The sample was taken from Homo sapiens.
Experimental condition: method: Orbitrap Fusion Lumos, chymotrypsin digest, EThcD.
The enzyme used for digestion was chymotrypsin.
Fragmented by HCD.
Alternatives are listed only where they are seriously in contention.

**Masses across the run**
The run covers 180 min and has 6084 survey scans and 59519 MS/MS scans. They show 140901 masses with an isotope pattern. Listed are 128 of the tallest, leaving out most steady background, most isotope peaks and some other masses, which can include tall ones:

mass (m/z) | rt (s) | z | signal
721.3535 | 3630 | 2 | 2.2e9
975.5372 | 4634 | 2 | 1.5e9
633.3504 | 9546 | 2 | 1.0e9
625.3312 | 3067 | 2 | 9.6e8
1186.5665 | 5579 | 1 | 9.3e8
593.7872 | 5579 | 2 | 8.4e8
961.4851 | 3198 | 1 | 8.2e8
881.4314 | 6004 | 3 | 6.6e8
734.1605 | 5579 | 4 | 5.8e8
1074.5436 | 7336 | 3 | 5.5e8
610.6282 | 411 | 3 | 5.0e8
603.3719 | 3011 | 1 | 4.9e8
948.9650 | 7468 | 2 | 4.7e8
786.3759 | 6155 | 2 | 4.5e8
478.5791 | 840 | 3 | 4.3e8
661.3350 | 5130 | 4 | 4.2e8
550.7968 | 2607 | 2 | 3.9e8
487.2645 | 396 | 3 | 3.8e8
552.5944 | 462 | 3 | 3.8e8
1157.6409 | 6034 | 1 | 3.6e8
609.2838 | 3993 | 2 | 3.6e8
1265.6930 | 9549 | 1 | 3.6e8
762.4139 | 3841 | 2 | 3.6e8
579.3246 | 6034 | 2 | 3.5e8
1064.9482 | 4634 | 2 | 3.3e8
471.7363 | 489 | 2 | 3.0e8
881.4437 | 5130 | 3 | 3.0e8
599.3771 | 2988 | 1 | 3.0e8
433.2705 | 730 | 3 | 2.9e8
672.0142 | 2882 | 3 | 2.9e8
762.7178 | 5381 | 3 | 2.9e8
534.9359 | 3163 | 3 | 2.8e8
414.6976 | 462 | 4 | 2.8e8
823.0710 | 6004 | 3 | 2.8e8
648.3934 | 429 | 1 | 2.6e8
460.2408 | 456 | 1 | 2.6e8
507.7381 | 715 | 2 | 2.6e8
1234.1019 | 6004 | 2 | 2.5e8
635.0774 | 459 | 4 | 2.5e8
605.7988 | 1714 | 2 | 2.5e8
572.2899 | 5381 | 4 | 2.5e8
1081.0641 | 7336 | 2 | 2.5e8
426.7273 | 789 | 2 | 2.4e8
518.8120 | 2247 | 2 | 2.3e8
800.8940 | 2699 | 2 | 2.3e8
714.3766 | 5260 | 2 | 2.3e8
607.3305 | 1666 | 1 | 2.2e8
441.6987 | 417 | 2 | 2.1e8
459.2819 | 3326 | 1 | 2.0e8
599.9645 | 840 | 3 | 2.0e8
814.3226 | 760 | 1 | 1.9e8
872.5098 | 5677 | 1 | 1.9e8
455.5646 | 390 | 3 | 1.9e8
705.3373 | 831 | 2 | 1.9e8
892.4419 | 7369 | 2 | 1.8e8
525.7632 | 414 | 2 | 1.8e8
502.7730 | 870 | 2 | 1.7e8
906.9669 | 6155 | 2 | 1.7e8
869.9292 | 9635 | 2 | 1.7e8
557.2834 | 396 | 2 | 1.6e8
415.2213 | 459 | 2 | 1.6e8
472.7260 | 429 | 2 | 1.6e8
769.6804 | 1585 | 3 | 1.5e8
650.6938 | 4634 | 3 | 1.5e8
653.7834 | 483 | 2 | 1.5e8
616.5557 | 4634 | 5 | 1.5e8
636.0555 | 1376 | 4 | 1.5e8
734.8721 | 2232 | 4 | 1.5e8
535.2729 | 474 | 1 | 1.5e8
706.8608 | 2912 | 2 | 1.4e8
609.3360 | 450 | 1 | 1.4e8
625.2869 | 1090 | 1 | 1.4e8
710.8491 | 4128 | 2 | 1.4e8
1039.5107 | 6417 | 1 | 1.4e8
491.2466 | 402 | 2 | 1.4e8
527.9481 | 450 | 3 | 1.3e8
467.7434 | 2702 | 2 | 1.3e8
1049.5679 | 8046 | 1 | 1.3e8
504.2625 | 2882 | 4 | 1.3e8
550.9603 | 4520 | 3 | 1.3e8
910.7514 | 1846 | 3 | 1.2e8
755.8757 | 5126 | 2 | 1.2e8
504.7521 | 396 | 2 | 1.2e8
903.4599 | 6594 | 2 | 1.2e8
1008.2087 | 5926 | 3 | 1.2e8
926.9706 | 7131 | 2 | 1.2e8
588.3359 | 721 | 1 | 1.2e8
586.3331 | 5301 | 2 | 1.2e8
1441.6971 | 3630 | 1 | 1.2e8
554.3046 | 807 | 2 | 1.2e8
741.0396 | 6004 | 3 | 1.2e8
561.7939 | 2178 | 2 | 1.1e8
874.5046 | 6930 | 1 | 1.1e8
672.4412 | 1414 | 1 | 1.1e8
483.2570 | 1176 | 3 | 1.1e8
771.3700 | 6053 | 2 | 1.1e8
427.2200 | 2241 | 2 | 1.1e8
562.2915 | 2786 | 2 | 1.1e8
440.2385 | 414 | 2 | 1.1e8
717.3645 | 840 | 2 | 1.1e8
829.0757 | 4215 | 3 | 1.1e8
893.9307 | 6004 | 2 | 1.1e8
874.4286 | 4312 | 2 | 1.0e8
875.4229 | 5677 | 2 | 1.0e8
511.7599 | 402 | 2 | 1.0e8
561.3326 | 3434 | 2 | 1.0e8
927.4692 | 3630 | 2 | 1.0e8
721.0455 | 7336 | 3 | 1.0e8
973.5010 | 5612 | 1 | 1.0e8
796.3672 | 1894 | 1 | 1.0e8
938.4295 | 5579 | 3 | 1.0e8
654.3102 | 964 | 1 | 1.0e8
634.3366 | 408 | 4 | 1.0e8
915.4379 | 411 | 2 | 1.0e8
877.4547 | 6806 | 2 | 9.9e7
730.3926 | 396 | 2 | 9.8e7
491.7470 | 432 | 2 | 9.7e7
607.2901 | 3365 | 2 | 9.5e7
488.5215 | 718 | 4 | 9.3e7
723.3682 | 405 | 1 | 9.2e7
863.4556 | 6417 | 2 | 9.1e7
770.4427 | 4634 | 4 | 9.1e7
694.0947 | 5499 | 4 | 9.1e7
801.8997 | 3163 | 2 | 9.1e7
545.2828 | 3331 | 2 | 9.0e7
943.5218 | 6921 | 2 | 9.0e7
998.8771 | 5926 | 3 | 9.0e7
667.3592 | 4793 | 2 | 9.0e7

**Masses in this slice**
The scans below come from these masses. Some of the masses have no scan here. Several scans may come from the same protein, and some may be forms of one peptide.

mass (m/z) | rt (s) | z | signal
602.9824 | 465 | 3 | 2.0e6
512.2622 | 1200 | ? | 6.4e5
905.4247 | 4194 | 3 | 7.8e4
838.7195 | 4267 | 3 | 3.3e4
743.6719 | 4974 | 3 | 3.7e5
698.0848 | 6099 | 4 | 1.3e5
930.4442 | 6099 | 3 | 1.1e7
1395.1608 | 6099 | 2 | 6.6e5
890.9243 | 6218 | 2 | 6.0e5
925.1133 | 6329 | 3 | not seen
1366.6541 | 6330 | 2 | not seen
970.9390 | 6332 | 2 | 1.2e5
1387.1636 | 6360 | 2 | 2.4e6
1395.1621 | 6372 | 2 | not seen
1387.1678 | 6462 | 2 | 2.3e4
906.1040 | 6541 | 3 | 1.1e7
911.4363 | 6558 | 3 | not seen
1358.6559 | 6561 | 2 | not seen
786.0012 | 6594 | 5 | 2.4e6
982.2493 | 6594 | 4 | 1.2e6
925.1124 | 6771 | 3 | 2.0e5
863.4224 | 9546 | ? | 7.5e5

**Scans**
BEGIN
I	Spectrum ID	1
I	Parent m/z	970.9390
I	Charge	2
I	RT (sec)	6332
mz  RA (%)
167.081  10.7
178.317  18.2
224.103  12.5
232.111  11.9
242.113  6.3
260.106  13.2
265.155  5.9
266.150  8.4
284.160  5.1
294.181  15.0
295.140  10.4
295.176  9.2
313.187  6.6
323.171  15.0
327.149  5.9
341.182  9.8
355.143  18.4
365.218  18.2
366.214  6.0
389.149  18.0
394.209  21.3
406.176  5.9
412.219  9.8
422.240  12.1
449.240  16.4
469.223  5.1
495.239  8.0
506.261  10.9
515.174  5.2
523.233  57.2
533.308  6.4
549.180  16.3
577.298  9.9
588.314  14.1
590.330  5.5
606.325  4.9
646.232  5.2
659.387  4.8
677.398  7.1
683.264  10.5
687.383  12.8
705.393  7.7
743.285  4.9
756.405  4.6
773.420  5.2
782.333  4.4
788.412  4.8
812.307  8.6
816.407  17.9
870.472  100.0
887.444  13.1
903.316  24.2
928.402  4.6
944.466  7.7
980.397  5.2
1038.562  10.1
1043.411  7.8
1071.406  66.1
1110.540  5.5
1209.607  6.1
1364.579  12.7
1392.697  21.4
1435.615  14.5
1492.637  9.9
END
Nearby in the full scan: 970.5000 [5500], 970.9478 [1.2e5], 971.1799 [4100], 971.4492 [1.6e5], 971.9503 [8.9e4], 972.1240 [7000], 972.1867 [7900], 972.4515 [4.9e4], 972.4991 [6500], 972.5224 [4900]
Peptide call: C[+57.0215]VEC[+57.0215]PPC[+57.0215]PAPPVAGPSVF
Conf.: 99%
Other possibilities: n/a
Source protein: Immunoglobulin heavy constant gamma 2 (IGHG2, P01859)
Fragment assignments:
mz,ion
224.103,internal GPS-H2O
232.111,a(2)
242.113,internal GPS
260.106,b(2)
265.155,y(2)
266.150,internal PAP
284.160,internal PSV
294.181,internal PPV
341.182,internal GPSV
355.143,internal C[+57.0215]PP
365.218,internal APPV
389.149,b(3)
422.240,internal PPVAG
449.240,y(4)
506.261,y(5)
515.174,internal C[+57.0215]PPC[+57.0215]
523.233,internal PPC[+57.0215]PA
533.308,internal PAPPVA
549.180,b(4)
577.298,y(6)
646.232,b(5)
743.285,b(6)
773.420,y(8)
870.472,y(9)
903.316,b(7)
1038.562,y(11)
1043.411,a(9)
1071.406,b(9)
1364.579,b(12)
1392.697,y(14)
1435.615,b(13)
1492.637,b(14)

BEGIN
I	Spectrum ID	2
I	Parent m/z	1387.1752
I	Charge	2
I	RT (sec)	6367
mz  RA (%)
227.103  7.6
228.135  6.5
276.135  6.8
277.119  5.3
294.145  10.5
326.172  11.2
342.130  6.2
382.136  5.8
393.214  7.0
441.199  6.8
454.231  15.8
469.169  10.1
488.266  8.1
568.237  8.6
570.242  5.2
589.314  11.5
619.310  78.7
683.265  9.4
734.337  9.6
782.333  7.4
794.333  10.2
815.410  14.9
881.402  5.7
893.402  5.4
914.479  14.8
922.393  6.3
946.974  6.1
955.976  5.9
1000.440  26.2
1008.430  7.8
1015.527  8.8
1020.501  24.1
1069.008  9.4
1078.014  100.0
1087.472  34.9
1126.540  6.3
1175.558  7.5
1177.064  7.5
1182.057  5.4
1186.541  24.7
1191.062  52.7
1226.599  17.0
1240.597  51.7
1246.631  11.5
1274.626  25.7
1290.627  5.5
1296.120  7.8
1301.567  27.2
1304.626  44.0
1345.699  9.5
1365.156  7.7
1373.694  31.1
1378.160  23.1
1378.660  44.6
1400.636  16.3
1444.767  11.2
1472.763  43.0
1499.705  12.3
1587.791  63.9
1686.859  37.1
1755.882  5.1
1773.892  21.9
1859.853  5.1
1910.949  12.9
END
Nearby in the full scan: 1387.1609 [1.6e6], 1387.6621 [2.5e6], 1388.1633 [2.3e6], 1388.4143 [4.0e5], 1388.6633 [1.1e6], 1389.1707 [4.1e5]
Peptide call: MISRTPEVTC[+57.0215]VVVDVSHEDPEVQF
Conf.: 90%
Other possibilities: n/a
Source protein: Immunoglobulin heavy constant gamma 2 (IGHG2, P01859) (or a close relative)
Fragment assignments:
mz,ion
227.103,internal PE
228.135,internal VQ
276.135,y(2)-H2O
277.119,y(2)-NH3
294.145,y(2)
326.172,internal PEV
342.130,internal EDP
382.136,internal HED
393.214,y(3)
441.199,internal DPEV
454.231,internal PEVQ
469.169,internal SHED
488.266,b(4)
589.314,b(5)
619.310,y(5)
734.337,y(6)
815.410,b(7)
914.479,b(8)
946.974,b(17)-H2O 2+
955.976,b(17) 2+
1000.440,y(8)
1015.527,b(9)
1020.501,b(18) 2+
1069.008,b(19)-H2O 2+
1078.014,b(19) 2+
1087.472,y(9)
1126.540,b(20) 2+
1175.558,b(10)
1182.057,b(21)-H2O 2+
1186.541,y(10)
1191.062,b(21) 2+
1240.597,b(22) 2+
1246.631,a(11)
1274.626,b(11)
1296.120,b(23)-NH3 2+
1301.567,y(11)
1304.626,b(23) 2+
1345.699,a(12)
1373.694,b(12)
1378.160,precursor-H2O 2+
1378.660,precursor-NH3 2+
1400.636,y(12)
1444.767,a(13)
1472.763,b(13)
1499.705,y(13)
1587.791,b(14)
1686.859,b(15)
1755.882,b(16)-H2O
1773.892,b(16)
1859.853,y(16)
1910.949,b(17)

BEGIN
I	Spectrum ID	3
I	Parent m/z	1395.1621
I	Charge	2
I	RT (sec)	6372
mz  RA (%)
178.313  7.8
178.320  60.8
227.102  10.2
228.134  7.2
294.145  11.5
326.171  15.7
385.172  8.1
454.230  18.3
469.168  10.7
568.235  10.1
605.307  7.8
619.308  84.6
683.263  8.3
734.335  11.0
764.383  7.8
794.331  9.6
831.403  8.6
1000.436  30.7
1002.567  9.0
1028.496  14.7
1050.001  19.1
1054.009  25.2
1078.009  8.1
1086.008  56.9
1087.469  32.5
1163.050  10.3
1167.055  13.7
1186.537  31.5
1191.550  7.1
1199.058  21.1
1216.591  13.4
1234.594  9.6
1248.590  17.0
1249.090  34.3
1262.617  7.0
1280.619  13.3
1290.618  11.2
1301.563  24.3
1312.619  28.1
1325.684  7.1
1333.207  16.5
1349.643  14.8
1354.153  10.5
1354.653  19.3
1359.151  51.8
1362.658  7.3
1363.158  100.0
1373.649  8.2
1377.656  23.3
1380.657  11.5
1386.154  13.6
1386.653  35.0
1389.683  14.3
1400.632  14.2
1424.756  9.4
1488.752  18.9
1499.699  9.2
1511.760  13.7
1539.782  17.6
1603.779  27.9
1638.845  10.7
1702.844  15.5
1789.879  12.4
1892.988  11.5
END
Compared with scan 2, the neutral mass is about 15.97 Da heavier. Shared peaks include that scan's y(5), y(6), y(8), y(9), y(10), y(11), y(12) and y(13). Moved by the same mass: that scan's b(7) to 831.403, b(10) to 1191.550, b(11) to 1290.618, b(12) to 1389.683, b(13) to 1488.752.
Peptide call: M[+15.9949]ISRTPEVTC[+57.0215]VVVDVSHEDPEVQF
Conf.: 99%
Other possibilities: n/a
Source protein: Immunoglobulin heavy constant gamma 2 (IGHG2, P01859) (or a close relative)
Fragment assignments:
mz,ion
227.102,internal PE
228.134,internal VQ
294.145,y(2)
326.171,internal PEV
454.230,internal PEVQ
469.168,internal SHED
605.307,b(5)
619.308,y(5)
734.335,y(6)
831.403,b(7)
1000.436,y(8)
1028.496,b(18) 2+
1086.008,b(19) 2+
1087.469,y(9)
1186.537,y(10)
1191.550,b(10)
1199.058,b(21) 2+
1248.590,b(22) 2+
1249.090,b(22) 2+ isotope
1262.617,a(11)
1290.618,b(11)
1301.563,y(11)
1312.619,b(23) 2+
1325.684,b(12)-CH4SO
1363.158,precursor-CH4SO 2+
1386.154,precursor-H2O 2+
1386.653,precursor-NH3 2+
1389.683,b(12)
1400.632,y(12)
1424.756,b(13)-CH4SO
1488.752,b(13)
1499.699,y(13)
1539.782,b(14)-CH4SO
1603.779,b(14)
1638.845,b(15)-CH4SO
1702.844,b(15)
1789.879,b(16)

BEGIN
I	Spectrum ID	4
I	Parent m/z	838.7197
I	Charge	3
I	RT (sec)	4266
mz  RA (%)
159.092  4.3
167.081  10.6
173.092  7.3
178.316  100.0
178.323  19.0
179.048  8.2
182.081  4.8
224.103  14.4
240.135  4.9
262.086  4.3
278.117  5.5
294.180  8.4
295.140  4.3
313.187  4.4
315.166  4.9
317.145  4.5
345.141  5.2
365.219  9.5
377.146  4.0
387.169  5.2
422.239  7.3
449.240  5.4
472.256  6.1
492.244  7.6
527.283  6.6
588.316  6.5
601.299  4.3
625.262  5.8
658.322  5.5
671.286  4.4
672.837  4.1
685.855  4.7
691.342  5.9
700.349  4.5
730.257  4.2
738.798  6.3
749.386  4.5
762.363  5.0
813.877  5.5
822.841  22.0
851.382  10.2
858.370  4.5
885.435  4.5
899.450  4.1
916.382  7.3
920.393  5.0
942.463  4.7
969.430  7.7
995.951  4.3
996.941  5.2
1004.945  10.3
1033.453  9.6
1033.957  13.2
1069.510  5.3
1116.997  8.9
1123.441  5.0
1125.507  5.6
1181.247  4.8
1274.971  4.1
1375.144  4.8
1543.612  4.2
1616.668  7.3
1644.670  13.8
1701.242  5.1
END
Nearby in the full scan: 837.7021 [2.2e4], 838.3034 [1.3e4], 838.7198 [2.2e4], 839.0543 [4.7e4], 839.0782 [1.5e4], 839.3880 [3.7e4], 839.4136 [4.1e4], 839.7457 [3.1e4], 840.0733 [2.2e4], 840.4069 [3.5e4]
Peptide call: ERKC[+57.0215]C[+57.0215]VEC[+57.0215]PPC[+57.0215]PAPPVAGPSVF
Conf.: 90%
Other possibilities: n/a
Source protein: Immunoglobulin heavy constant gamma 2 (IGHG2, P01859)
Fragment assignments:
mz,ion
449.240,y(4)
738.798,b(11) 2+
822.841,b(13) 2+
969.430,b(16) 2+
995.951,b(17)-H2O 2+
1004.945,b(17) 2+
1033.453,b(18) 2+
1033.957,b(18) 2+ isotope
1116.997,b(20)-NH3 2+
1125.507,b(20) 2+
1644.670,b(13)

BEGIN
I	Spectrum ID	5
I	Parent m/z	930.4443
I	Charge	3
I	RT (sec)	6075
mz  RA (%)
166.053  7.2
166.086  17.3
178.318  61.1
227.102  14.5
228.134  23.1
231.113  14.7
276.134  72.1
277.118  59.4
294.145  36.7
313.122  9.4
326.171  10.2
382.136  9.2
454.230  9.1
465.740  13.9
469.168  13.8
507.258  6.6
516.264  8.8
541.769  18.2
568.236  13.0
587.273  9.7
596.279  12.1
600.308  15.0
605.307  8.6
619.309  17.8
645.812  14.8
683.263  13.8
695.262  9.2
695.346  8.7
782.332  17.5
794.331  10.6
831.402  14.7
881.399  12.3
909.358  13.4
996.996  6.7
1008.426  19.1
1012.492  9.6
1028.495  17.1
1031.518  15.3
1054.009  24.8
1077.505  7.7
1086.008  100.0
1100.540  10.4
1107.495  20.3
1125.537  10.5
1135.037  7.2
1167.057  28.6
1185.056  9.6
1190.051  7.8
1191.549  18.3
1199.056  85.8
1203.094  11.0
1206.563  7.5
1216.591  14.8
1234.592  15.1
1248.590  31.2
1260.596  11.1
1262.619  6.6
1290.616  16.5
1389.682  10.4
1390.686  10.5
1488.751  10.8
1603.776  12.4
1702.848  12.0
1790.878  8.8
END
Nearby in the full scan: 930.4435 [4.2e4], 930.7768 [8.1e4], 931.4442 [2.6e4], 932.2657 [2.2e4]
Same neutral mass as scan 3, in a different charge state, but 5 min earlier. Recurring here: scan 3's b(14), b(15), b(18) 2+, b(19) 2+, b(21) 2+, b(22) 2+, y(2) and y(5).
Peptide call: M[+15.9949]ISRTPEVTC[+57.0215]VVVDVSHEDPEVQF
Conf.: 99%
Other possibilities: n/a
Source protein: Immunoglobulin heavy constant gamma 2 (IGHG2, P01859) (or a close relative)
Fragment assignments:
mz,ion
166.086,y(1)
227.102,internal PE
228.134,internal VQ
276.134,y(2)-H2O
277.118,y(2)-NH3
294.145,y(2)
326.171,internal PEV
382.136,internal HED
454.230,internal PEVQ
465.740,b(8) 2+
469.168,internal SHED
507.258,b(9)-H2O 2+
516.264,b(9) 2+
587.273,b(10)-H2O 2+
596.279,b(10) 2+
605.307,b(5)
619.309,y(5)
645.812,b(11) 2+
695.346,b(12) 2+
831.402,b(7)
1028.495,b(18) 2+
1031.518,b(9)
1086.008,b(19) 2+
1125.537,b(20)-H2O 2+
1190.051,b(21)-H2O 2+
1191.549,b(10)
1199.056,b(21) 2+
1248.590,b(22) 2+
1262.619,a(11)
1290.616,b(11)
1389.682,b(12)
1390.686,b(12) isotope
1488.751,b(13)
1603.776,b(14)
1702.848,b(15)

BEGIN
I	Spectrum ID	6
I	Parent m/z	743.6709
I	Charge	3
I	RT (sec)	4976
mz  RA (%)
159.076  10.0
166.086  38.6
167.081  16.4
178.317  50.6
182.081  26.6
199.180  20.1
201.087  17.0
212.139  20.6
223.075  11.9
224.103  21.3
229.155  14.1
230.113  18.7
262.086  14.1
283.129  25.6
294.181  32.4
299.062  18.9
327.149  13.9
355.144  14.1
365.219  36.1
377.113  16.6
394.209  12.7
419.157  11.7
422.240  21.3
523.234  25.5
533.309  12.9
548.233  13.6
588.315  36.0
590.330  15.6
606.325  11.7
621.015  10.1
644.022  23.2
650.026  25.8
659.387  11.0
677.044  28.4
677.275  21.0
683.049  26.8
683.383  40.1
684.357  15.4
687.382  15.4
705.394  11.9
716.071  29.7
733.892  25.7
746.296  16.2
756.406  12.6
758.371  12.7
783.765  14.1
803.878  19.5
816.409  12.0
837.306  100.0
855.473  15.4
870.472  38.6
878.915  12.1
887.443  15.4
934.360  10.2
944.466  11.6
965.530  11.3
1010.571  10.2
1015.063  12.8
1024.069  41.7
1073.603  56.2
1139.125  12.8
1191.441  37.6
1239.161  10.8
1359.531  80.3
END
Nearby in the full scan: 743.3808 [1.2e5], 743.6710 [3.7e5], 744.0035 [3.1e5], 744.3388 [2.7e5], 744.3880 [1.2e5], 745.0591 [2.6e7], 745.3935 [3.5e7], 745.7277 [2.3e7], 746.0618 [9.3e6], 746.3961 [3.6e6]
Against scan 1, the neutral mass is about 288.13 Da heavier. Recurring here: that scan's y(9). Shifted by that mass: scan 1's b(2) to 548.233 (b(4) here), b(3) to 677.275 (b(5) here), b(4) to 837.306 (b(6) here), b(5) to 934.360 (b(7) here), b(7) to 1191.441 (b(9) here).
Peptide call: KC[+57.0215]C[+57.0215]VEC[+57.0215]PPC[+57.0215]PAPPVAGPSVF
Conf.: 90%
Other possibilities: n/a
Source protein: Immunoglobulin heavy constant gamma 2 (IGHG2, P01859)
Fragment assignments:
mz,ion
166.086,y(1)
294.181,internal PPV
355.144,internal C[+57.0215]PP
365.219,internal APPV
419.157,b(6) 2+
422.240,internal PPVAG
523.234,internal PPC[+57.0215]PA
533.309,internal PAPPVA
548.233,b(4)
677.275,b(5)
837.306,b(6)
870.472,y(9)
934.360,b(7)
1191.441,b(9)
1359.531,b(11)

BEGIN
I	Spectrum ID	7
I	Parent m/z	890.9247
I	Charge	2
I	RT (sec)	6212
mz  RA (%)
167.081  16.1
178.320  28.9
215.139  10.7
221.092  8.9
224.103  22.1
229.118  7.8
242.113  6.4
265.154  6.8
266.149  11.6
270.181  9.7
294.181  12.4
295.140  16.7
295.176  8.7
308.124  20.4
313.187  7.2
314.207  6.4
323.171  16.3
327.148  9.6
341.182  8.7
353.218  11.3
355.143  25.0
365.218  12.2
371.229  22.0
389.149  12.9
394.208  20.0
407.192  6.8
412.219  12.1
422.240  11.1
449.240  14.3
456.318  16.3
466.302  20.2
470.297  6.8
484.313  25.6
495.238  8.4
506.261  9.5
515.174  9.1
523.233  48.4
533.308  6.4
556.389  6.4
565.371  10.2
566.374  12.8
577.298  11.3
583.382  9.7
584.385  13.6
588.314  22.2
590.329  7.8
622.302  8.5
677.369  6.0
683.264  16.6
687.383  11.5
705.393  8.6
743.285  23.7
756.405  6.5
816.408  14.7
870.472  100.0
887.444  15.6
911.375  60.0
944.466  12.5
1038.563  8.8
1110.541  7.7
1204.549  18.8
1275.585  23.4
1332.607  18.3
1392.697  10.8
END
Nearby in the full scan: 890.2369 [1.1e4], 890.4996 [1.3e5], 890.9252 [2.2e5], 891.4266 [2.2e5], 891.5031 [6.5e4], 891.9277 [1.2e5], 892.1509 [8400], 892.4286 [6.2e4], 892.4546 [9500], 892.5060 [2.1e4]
Against scan 1, the neutral mass is about 160.03 Da lighter. The peaks in common include scan 1's y(2), y(4), y(5), y(6), y(9), y(11) and y(14). Shifted by that mass: scan 1's b(3) to 229.118 (b(2) here), b(4) to 389.149 (b(3) here), b(7) to 743.285 (b(6) here), b(9) to 911.375 (b(8) here), b(12) to 1204.549 (b(11) here).
Peptide call: VEC[+57.0215]PPC[+57.0215]PAPPVAGPSVF
Conf.: 99%
Other possibilities: n/a
Source protein: Immunoglobulin heavy constant gamma 2 (IGHG2, P01859)
Fragment assignments:
mz,ion
224.103,internal GPS-H2O
229.118,b(2)
242.113,internal GPS
265.154,y(2)
266.149,internal PAP
294.181,internal PPV
341.182,internal GPSV
355.143,internal C[+57.0215]PP
365.218,internal APPV
389.149,b(3)
422.240,internal PPVAG
449.240,y(4)
506.261,y(5)
515.174,internal C[+57.0215]PPC[+57.0215]
523.233,internal PPC[+57.0215]PA
533.308,internal PAPPVA
577.298,y(6)
743.285,b(6)
870.472,y(9)
911.375,b(8)
1038.563,y(11)
1204.549,b(11)
1275.585,b(12)
1332.607,b(13)
1392.697,y(14)

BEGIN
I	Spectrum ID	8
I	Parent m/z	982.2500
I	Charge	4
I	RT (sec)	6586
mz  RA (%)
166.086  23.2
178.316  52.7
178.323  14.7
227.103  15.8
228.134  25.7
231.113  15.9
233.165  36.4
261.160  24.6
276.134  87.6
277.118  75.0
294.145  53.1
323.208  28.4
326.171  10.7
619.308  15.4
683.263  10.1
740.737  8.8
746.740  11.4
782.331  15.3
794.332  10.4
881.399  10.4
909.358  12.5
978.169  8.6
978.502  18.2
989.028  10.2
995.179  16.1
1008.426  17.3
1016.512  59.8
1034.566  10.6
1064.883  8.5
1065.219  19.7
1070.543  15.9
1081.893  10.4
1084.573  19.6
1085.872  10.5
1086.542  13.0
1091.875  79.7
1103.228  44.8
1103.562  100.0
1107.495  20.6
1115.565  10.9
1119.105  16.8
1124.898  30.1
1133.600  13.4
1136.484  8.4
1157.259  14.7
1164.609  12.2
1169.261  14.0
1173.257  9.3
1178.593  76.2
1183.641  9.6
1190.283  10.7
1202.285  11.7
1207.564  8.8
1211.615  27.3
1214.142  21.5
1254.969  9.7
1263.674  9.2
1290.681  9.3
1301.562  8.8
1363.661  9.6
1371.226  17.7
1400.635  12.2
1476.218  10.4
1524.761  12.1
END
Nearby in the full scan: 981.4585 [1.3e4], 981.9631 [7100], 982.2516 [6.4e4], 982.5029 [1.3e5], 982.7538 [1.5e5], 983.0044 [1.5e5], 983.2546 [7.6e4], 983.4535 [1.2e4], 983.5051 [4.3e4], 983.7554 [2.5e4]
Against scan 5, this peptide measures about 1136.66 Da heavier. The peaks in common include scan 5's y(1), y(2) and y(5). Shifted by that mass, divided by the ion's charge: that scan's b(10) 2+ to 1164.609 (b(20) 2+ here), b(11) 2+ to 1214.142 (b(21) 2+ here), b(12) 2+ to 1263.674 (b(22) 2+ here).
Peptide call: LFPPKPKDTLM[+15.9949]ISRTPEVTC[+57.0215]VVVDVSHEDPEVQF
Conf.: 90%
Other possibilities: n/a
Source protein: Immunoglobulin heavy constant gamma 2 (IGHG2, P01859) (or a close relative)
Fragment assignments:
mz,ion
166.086,y(1)
233.165,a(2)
261.160,b(2)
276.134,y(2)-H2O
277.118,y(2)-NH3
294.145,y(2)
323.208,internal PPK
326.171,internal PEV
619.308,y(5)
1064.883,b(28) 3+
1065.219,b(28) 3+ isotope
1103.228,b(29) 3+
1103.562,b(29) 3+ isotope
1164.609,b(20) 2+
1178.593,b(31) 3+
1211.615,b(32) 3+
1214.142,b(21) 2+
1263.674,b(22) 2+
1301.562,y(11)
1400.635,y(12)

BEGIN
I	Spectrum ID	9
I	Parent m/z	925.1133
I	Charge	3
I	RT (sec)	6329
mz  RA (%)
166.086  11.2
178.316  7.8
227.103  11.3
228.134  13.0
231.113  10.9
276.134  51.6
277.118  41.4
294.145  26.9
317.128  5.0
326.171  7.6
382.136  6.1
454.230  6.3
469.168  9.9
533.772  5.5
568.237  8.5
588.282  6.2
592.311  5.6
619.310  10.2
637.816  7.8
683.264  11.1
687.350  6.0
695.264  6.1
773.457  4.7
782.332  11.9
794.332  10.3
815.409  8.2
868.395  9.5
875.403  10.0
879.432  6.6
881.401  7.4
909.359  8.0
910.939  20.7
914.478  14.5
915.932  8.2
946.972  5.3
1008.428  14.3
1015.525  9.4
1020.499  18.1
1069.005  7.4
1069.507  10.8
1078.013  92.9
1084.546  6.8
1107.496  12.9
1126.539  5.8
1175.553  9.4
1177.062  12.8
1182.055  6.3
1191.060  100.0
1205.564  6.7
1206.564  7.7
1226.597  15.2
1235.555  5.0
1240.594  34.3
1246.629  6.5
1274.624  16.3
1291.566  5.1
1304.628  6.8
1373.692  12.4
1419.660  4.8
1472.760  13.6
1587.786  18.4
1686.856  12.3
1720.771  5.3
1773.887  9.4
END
Same neutral mass as scan 2, at another charge. Shared peaks include that scan's b(18) 2+, b(19) 2+, b(20) 2+, b(21) 2+, b(22) 2+, b(23) 2+, y(2) and y(5).
Peptide call: MISRTPEVTC[+57.0215]VVVDVSHEDPEVQF
Conf.: 99%
Other possibilities: n/a
Source protein: Immunoglobulin heavy constant gamma 2 (IGHG2, P01859) (or a close relative)
Fragment assignments:
mz,ion
166.086,y(1)
227.103,internal PE
228.134,internal VQ
276.134,y(2)-H2O
277.118,y(2)-NH3
294.145,y(2)
326.171,internal PEV
382.136,internal HED
454.230,internal PEVQ
469.168,internal SHED
588.282,b(10) 2+
619.310,y(5)
637.816,b(11) 2+
687.350,b(12) 2+
815.409,b(7)
914.478,b(8)
946.972,b(17)-H2O 2+
1015.525,b(9)
1020.499,b(18) 2+
1069.005,b(19)-H2O 2+
1069.507,b(19)-NH3 2+
1078.013,b(19) 2+
1126.539,b(20) 2+
1175.553,b(10)
1182.055,b(21)-H2O 2+
1191.060,b(21) 2+
1240.594,b(22) 2+
1246.629,a(11)
1274.624,b(11)
1304.628,b(23) 2+
1373.692,b(12)
1472.760,b(13)
1587.786,b(14)
1686.856,b(15)
1773.887,b(16)

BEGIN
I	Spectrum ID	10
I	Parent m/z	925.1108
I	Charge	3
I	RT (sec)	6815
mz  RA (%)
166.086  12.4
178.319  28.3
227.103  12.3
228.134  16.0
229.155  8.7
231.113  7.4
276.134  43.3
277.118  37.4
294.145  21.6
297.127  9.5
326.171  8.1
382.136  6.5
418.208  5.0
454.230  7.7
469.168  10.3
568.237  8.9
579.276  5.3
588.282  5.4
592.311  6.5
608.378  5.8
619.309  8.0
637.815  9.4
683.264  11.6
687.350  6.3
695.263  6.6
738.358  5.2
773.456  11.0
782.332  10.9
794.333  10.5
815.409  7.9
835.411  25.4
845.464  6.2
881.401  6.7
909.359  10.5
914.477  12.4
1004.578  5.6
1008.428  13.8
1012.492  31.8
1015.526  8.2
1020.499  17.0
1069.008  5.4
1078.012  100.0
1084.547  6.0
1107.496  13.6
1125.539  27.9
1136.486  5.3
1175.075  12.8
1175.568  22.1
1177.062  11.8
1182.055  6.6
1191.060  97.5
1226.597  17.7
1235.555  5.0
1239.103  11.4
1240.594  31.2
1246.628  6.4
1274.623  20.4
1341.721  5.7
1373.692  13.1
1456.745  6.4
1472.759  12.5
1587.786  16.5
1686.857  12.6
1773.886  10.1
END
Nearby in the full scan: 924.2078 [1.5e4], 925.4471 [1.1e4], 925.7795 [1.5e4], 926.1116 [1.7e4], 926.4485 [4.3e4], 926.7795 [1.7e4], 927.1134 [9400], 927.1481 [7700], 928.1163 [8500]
The same precursor as scan 9, but 8 min later. Shared peaks include scan 9's b(16), b(18) 2+, b(19) 2+, b(21) 2+, b(22) 2+, y(1), y(2) and y(5).
Peptide call: MISRTPEVTC[+57.0215]VVVDVSHEDPEVQF
Conf.: 99%
Other possibilities: n/a
Source protein: Immunoglobulin heavy constant gamma 2 (IGHG2, P01859) (or a close relative)
Fragment assignments:
mz,ion
166.086,y(1)
227.103,internal PE
228.134,internal VQ
276.134,y(2)-H2O
277.118,y(2)-NH3
294.145,y(2)
326.171,internal PEV
382.136,internal HED
454.230,internal PEVQ
469.168,internal SHED
579.276,b(10)-H2O 2+
588.282,b(10) 2+
619.309,y(5)
637.815,b(11) 2+
687.350,b(12) 2+
815.409,b(7)
835.411,b(15)-NH3 2+
914.477,b(8)
1015.526,b(9)
1020.499,b(18) 2+
1069.008,b(19)-H2O 2+
1078.012,b(19) 2+
1182.055,b(21)-H2O 2+
1191.060,b(21) 2+
1240.594,b(22) 2+
1246.628,a(11)
1274.623,b(11)
1373.692,b(12)
1472.759,b(13)
1587.786,b(14)
1686.857,b(15)
1773.886,b(16)

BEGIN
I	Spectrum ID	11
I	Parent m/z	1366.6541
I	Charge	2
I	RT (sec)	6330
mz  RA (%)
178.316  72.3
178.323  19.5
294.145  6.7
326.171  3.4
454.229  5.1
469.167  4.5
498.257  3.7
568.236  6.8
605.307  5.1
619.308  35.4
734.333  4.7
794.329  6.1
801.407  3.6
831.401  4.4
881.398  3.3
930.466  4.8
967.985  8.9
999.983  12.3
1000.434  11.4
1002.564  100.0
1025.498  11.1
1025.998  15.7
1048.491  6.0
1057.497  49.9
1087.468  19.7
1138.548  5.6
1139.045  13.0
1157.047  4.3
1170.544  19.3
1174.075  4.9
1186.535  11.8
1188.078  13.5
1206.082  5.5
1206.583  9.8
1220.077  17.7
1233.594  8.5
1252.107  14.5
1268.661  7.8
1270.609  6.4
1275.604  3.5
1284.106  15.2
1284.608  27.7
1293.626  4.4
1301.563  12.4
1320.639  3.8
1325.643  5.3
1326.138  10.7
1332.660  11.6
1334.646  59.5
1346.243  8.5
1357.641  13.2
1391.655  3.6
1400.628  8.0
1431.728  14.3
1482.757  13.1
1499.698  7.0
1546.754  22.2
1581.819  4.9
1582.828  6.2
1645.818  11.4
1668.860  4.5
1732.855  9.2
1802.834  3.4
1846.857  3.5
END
Against scan 3, this peptide measures about 57.02 Da lighter. The peaks in common include scan 3's y(5), y(6), y(8), y(9), y(10), y(11), y(12) and y(13). Moved by the same mass: scan 3's b(11) to 1233.594, b(12) to 1332.660, b(13) to 1431.728, b(14) to 1546.754, b(15) to 1645.818.
Peptide call: M[+15.9949]ISRTPEVTCVVVDVSHEDPEVQF
Conf.: 99%
Other possibilities: n/a
Source protein: Immunoglobulin heavy constant gamma 2 (IGHG2, P01859) (or a close relative)
Fragment assignments:
mz,ion
294.145,y(2)
326.171,internal PEV
454.229,internal PEVQ
469.167,internal SHED
605.307,b(5)
619.308,y(5)
734.333,y(6)
831.401,b(7)
930.466,b(8)
999.983,b(18) 2+
1000.434,y(8)
1048.491,b(19)-H2O 2+
1057.497,b(19) 2+
1087.468,y(9)
1170.544,b(21) 2+
1186.535,y(10)
1220.077,b(22) 2+
1233.594,b(11)
1268.661,b(12)-CH4SO
1275.604,b(23)-NH3 2+
1284.106,b(23) 2+
1284.608,y(23)-NH3 2+
1301.563,y(11)
1332.660,b(12)
1334.646,precursor-CH4SO 2+
1357.641,precursor-H2O 2+
1400.628,y(12)
1431.728,b(13)
1482.757,b(14)-CH4SO
1499.698,y(13)
1546.754,b(14)
1581.819,b(15)-CH4SO
1582.828,b(15)-CH4SO isotope
1645.818,b(15)
1668.860,b(16)-CH4SO
1732.855,b(16)
1802.834,y(16)

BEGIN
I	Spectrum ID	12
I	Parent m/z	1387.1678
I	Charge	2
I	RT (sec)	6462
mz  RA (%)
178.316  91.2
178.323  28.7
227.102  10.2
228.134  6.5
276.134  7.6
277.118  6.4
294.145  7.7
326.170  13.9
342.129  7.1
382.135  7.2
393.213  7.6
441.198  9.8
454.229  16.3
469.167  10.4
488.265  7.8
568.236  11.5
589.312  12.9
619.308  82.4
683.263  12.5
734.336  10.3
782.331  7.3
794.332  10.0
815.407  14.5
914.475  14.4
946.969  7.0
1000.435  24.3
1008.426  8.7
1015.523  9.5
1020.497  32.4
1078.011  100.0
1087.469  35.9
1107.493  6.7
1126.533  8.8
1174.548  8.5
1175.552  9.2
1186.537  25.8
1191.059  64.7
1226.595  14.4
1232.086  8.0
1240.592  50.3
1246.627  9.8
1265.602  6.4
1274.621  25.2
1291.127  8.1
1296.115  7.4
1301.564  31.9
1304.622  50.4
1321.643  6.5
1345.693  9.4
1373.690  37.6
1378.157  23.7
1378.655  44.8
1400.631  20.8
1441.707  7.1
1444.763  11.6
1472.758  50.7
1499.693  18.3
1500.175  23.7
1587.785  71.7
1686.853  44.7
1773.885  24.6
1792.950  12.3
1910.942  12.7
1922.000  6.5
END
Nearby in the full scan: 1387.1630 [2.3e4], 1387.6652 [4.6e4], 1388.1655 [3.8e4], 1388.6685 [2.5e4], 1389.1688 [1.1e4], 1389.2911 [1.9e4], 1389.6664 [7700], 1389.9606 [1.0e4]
Same neutral mass as scan 9, at another charge, but 2 min later. Recurring here: scan 9's b(18) 2+, b(19) 2+, b(20) 2+, b(21) 2+, b(22) 2+, b(23) 2+, y(2) and y(5).
Peptide call: MISRTPEVTC[+57.0215]VVVDVSHEDPEVQF
Conf.: 99%
Other possibilities: n/a
Source protein: Immunoglobulin heavy constant gamma 2 (IGHG2, P01859) (or a close relative)
Fragment assignments:
mz,ion
227.102,internal PE
228.134,internal VQ
276.134,y(2)-H2O
277.118,y(2)-NH3
294.145,y(2)
326.170,internal PEV
342.129,internal EDP
382.135,internal HED
393.213,y(3)
441.198,internal DPEV
454.229,internal PEVQ
469.167,internal SHED
488.265,b(4)
589.312,b(5)
619.308,y(5)
734.336,y(6)
815.407,b(7)
914.475,b(8)
946.969,b(17)-H2O 2+
1000.435,y(8)
1015.523,b(9)
1020.497,b(18) 2+
1078.011,b(19) 2+
1087.469,y(9)
1126.533,b(20) 2+
1175.552,b(10)
1186.537,y(10)
1191.059,b(21) 2+
1232.086,b(22)-NH3 2+
1240.592,b(22) 2+
1246.627,a(11)
1274.621,b(11)
1296.115,b(23)-NH3 2+
1301.564,y(11)
1304.622,b(23) 2+
1321.643,y(23) 2+
1345.693,a(12)
1373.690,b(12)
1378.157,precursor-H2O 2+
1378.655,precursor-NH3 2+
1400.631,y(12)
1444.763,a(13)
1472.758,b(13)
1499.693,y(13)
1587.785,b(14)
1686.853,b(15)
1773.885,b(16)
1910.942,b(17)

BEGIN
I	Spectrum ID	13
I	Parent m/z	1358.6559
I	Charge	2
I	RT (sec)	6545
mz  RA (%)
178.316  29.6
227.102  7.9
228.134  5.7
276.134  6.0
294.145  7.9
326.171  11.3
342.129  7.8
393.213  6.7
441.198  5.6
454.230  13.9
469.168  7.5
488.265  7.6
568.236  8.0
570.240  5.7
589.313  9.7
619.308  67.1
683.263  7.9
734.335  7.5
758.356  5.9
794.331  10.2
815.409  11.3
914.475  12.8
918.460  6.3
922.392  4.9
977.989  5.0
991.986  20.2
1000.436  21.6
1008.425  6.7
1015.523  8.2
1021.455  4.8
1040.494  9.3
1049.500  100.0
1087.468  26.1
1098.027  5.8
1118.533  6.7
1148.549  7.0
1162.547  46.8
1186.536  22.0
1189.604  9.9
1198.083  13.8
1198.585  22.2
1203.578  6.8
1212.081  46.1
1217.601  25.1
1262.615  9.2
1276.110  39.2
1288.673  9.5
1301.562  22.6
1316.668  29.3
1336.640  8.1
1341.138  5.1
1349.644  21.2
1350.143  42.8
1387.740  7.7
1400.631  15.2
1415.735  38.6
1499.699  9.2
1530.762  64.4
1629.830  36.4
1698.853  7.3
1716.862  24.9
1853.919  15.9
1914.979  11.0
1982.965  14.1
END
Against scan 10, the neutral mass is about 57.01 Da lighter. Recurring here: that scan's b(7), b(8), b(9), y(2) and y(5). Moved by the same mass: that scan's b(11) to 1217.601, b(12) to 1316.668, b(13) to 1415.735, b(14) to 1530.762, b(15) to 1629.830.
Peptide call: MISRTPEVTCVVVDVSHEDPEVQF
Conf.: 99%
Other possibilities: n/a
Source protein: Immunoglobulin heavy constant gamma 2 (IGHG2, P01859) (or a close relative)
Fragment assignments:
mz,ion
227.102,internal PE
228.134,internal VQ
276.134,y(2)-H2O
294.145,y(2)
326.171,internal PEV
342.129,internal EDP
393.213,y(3)
441.198,internal DPEV
454.230,internal PEVQ
469.168,internal SHED
488.265,b(4)
589.313,b(5)
619.308,y(5)
734.335,y(6)
815.409,b(7)
914.475,b(8)
918.460,b(17)-H2O 2+
991.986,b(18) 2+
1000.436,y(8)
1015.523,b(9)
1040.494,b(19)-H2O 2+
1049.500,b(19) 2+
1087.468,y(9)
1098.027,b(20) 2+
1118.533,b(10)
1162.547,b(21) 2+
1186.536,y(10)
1189.604,a(11)
1203.578,b(22)-NH3 2+
1212.081,b(22) 2+
1217.601,b(11)
1276.110,b(23) 2+
1288.673,a(12)
1301.562,y(11)
1316.668,b(12)
1349.644,precursor-H2O 2+
1350.143,precursor-NH3 2+
1387.740,a(13)
1400.631,y(12)
1415.735,b(13)
1499.699,y(13)
1530.762,b(14)
1629.830,b(15)
1698.853,b(16)-H2O
1716.862,b(16)
1853.919,b(17)
1982.965,b(18)

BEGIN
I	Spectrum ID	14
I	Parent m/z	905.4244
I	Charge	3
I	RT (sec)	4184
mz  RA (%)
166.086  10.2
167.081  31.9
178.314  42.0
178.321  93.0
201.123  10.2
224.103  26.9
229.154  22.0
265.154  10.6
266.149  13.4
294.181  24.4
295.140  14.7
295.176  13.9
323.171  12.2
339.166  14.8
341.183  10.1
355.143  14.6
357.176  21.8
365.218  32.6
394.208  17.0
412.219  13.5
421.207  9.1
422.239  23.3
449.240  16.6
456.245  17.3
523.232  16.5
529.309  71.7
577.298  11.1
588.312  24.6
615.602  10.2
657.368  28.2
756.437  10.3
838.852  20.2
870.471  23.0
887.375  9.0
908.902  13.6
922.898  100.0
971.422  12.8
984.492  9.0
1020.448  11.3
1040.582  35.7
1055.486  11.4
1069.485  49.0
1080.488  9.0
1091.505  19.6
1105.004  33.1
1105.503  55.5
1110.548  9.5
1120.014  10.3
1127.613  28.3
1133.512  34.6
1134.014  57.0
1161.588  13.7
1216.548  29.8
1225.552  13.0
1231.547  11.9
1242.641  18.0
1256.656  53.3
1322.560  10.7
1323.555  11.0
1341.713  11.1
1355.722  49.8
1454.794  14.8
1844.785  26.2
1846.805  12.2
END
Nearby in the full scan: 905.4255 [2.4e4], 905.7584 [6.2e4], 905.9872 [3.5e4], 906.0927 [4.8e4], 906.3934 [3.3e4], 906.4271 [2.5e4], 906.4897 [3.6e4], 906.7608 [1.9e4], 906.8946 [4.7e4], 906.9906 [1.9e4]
Against scan 4, this peptide measures about 200.11 Da heavier. Shared peaks include that scan's y(4). Moved by the same mass, divided by the ion's charge: scan 4's b(11) 2+ to 838.852 (b(13) 2+ here), b(13) to 1844.785 (b(15) here), b(13) 2+ to 922.898 (b(15) 2+ here), b(16) 2+ to 1069.485 (b(18) 2+ here), b(17) 2+ to 1105.004 (b(19) 2+ here).
Peptide call: TVERKC[+57.0215]C[+57.0215]VEC[+57.0215]PPC[+57.0215]PAPPVAGPSVF
Conf.: 90%
Other possibilities: n/a
Source protein: Immunoglobulin heavy constant gamma 2 (IGHG2, P01859)
Fragment assignments:
mz,ion
166.086,y(1)
201.123,b(2)
265.154,y(2)
266.149,internal PAP
294.181,internal PPV
341.183,internal GPSV
355.143,internal C[+57.0215]PP
365.218,internal APPV
422.239,internal PPVAG
449.240,y(4)
523.232,internal PPC[+57.0215]PA
577.298,y(6)
838.852,b(13) 2+
870.471,y(9)
887.375,b(14) 2+
922.898,b(15) 2+
971.422,b(16) 2+
1069.485,b(18) 2+
1105.004,b(19) 2+
1105.503,b(19) 2+ isotope
1133.512,b(20) 2+
1134.014,b(20) 2+ isotope
1216.548,b(22)-H2O 2+
1225.552,b(22) 2+
1322.560,b(10)
1323.555,b(10) isotope
1844.785,b(15)

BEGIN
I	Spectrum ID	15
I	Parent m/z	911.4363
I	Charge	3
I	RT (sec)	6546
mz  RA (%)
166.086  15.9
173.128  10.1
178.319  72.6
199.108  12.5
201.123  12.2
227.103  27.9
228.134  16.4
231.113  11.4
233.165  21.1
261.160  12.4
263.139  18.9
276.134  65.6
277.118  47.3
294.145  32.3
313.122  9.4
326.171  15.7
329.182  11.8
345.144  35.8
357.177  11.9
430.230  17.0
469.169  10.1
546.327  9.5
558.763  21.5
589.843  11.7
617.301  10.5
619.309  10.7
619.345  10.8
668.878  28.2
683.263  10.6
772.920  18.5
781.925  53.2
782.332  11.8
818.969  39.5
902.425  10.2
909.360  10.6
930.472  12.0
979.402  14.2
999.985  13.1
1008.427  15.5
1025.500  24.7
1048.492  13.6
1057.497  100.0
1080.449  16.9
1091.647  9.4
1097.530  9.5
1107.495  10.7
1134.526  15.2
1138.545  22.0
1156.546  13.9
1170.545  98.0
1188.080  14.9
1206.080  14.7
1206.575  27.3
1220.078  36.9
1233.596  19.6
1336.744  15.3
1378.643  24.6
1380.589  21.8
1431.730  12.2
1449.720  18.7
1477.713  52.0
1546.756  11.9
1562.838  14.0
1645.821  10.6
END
Same neutral mass as scan 11, at another charge, but 4 min later. The peaks in common include scan 11's b(14), b(15), b(18) 2+, b(19) 2+, b(21) 2+, b(22) 2+, y(2) and y(5).
Peptide call: M[+15.9949]ISRTPEVTCVVVDVSHEDPEVQF
Conf.: 90%
Other possibilities: n/a
Source protein: Immunoglobulin heavy constant gamma 2 (IGHG2, P01859) (or a close relative)
Fragment assignments:
mz,ion
166.086,y(1)
276.134,y(2)-H2O
277.118,y(2)-NH3
294.145,y(2)
326.171,internal PEV
357.177,internal EVQ
469.169,internal SHED
558.763,b(10)-H2O 2+
617.301,b(11) 2+
619.309,y(5)
930.472,b(8)
999.985,b(18) 2+
1048.492,b(19)-H2O 2+
1057.497,b(19) 2+
1134.526,b(10)
1170.545,b(21) 2+
1220.078,b(22) 2+
1233.596,b(11)
1431.730,b(13)
1546.756,b(14)
1645.821,b(15)

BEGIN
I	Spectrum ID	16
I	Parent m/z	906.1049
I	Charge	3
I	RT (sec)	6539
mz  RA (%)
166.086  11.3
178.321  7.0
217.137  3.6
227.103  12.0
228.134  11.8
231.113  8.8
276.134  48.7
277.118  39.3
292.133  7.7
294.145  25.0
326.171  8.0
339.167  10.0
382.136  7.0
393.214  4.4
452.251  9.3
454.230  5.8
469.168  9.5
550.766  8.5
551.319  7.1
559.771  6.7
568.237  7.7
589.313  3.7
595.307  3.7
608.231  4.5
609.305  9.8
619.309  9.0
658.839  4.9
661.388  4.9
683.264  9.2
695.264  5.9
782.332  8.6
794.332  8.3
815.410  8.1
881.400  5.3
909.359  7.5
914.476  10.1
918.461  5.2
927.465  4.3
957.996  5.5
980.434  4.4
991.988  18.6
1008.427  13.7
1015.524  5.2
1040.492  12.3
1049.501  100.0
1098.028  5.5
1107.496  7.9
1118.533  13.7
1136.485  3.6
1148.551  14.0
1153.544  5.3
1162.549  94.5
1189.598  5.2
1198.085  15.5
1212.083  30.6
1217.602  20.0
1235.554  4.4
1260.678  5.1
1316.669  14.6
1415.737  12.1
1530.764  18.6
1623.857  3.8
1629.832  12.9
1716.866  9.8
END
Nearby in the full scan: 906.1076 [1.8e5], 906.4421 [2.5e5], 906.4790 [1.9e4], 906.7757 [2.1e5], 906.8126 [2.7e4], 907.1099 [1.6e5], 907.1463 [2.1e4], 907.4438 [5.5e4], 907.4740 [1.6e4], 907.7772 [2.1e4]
Same neutral mass as scan 13, at another charge and at about the same time. Shared peaks include that scan's b(18) 2+, b(19) 2+, b(20) 2+, b(21) 2+, b(22) 2+, y(2), y(3) and y(5).
Peptide call: MISRTPEVTCVVVDVSHEDPEVQF
Conf.: 99%
Other possibilities: n/a
Source protein: Immunoglobulin heavy constant gamma 2 (IGHG2, P01859) (or a close relative)
Fragment assignments:
mz,ion
166.086,y(1)
217.137,a(2)
227.103,internal PE
228.134,internal VQ
276.134,y(2)-H2O
277.118,y(2)-NH3
294.145,y(2)
326.171,internal PEV
382.136,internal HED
393.214,y(3)
454.230,internal PEVQ
469.168,internal SHED
550.766,b(10)-H2O 2+
559.771,b(10) 2+
589.313,b(5)
609.305,b(11) 2+
619.309,y(5)
658.839,b(12) 2+
815.410,b(7)
914.476,b(8)
918.461,b(17)-H2O 2+
927.465,b(17) 2+
991.988,b(18) 2+
1015.524,b(9)
1040.492,b(19)-H2O 2+
1049.501,b(19) 2+
1098.028,b(20) 2+
1118.533,b(10)
1153.544,b(21)-H2O 2+
1162.549,b(21) 2+
1212.083,b(22) 2+
1217.602,b(11)
1316.669,b(12)
1415.737,b(13)
1530.764,b(14)
1629.832,b(15)
1716.866,b(16)

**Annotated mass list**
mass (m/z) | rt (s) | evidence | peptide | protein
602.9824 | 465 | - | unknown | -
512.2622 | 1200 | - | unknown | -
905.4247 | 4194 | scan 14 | TVERKC[+57.0215]C[+57.0215]VEC[+57.0215]PPC[+57.0215]PAPPVAGPSVF | IGHG2
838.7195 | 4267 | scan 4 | ERKC[+57.0215]C[+57.0215]VEC[+57.0215]PPC[+57.0215]PAPPVAGPSVF | IGHG2
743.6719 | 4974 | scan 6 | KC[+57.0215]C[+57.0215]VEC[+57.0215]PPC[+57.0215]PAPPVAGPSVF | IGHG2
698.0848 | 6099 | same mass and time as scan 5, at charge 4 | M[+15.9949]ISRTPEVTC[+57.0215]VVVDVSHEDPEVQF | IGHG2 (or a close relative)
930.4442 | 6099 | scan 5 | M[+15.9949]ISRTPEVTC[+57.0215]VVVDVSHEDPEVQF | IGHG2 (or a close relative)
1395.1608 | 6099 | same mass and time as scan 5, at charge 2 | M[+15.9949]ISRTPEVTC[+57.0215]VVVDVSHEDPEVQF | IGHG2 (or a close relative)
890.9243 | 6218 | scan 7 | VEC[+57.0215]PPC[+57.0215]PAPPVAGPSVF | IGHG2
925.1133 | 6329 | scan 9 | MISRTPEVTC[+57.0215]VVVDVSHEDPEVQF | IGHG2 (or a close relative)
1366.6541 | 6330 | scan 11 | M[+15.9949]ISRTPEVTCVVVDVSHEDPEVQF | IGHG2 (or a close relative)
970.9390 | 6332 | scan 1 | C[+57.0215]VEC[+57.0215]PPC[+57.0215]PAPPVAGPSVF | IGHG2
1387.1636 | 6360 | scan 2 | MISRTPEVTC[+57.0215]VVVDVSHEDPEVQF | IGHG2 (or a close relative)
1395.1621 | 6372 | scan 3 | M[+15.9949]ISRTPEVTC[+57.0215]VVVDVSHEDPEVQF | IGHG2 (or a close relative)
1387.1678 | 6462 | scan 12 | MISRTPEVTC[+57.0215]VVVDVSHEDPEVQF | IGHG2 (or a close relative)
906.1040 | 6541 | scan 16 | MISRTPEVTCVVVDVSHEDPEVQF | IGHG2 (or a close relative)
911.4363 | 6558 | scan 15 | M[+15.9949]ISRTPEVTCVVVDVSHEDPEVQF | IGHG2 (or a close relative)
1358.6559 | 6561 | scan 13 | MISRTPEVTCVVVDVSHEDPEVQF | IGHG2 (or a close relative)
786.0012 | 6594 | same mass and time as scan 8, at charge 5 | LFPPKPKDTLM[+15.9949]ISRTPEVTC[+57.0215]VVVDVSHEDPEVQF | IGHG2 (or a close relative)
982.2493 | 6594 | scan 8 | LFPPKPKDTLM[+15.9949]ISRTPEVTC[+57.0215]VVVDVSHEDPEVQF | IGHG2 (or a close relative)
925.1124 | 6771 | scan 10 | MISRTPEVTC[+57.0215]VVVDVSHEDPEVQF | IGHG2 (or a close relative)
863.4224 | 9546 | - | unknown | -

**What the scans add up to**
- Scans 1, 2, 3, 4, 5, 6, 7, 8, 9, 10, 11, 12, 13, 14, 15 and 16: 7 peptides of Immunoglobulin heavy constant gamma 2 (IGHG2, P01859). These scans cover residues 97-154 of its 395 residues. 2 of the peptides could also come from a close relative.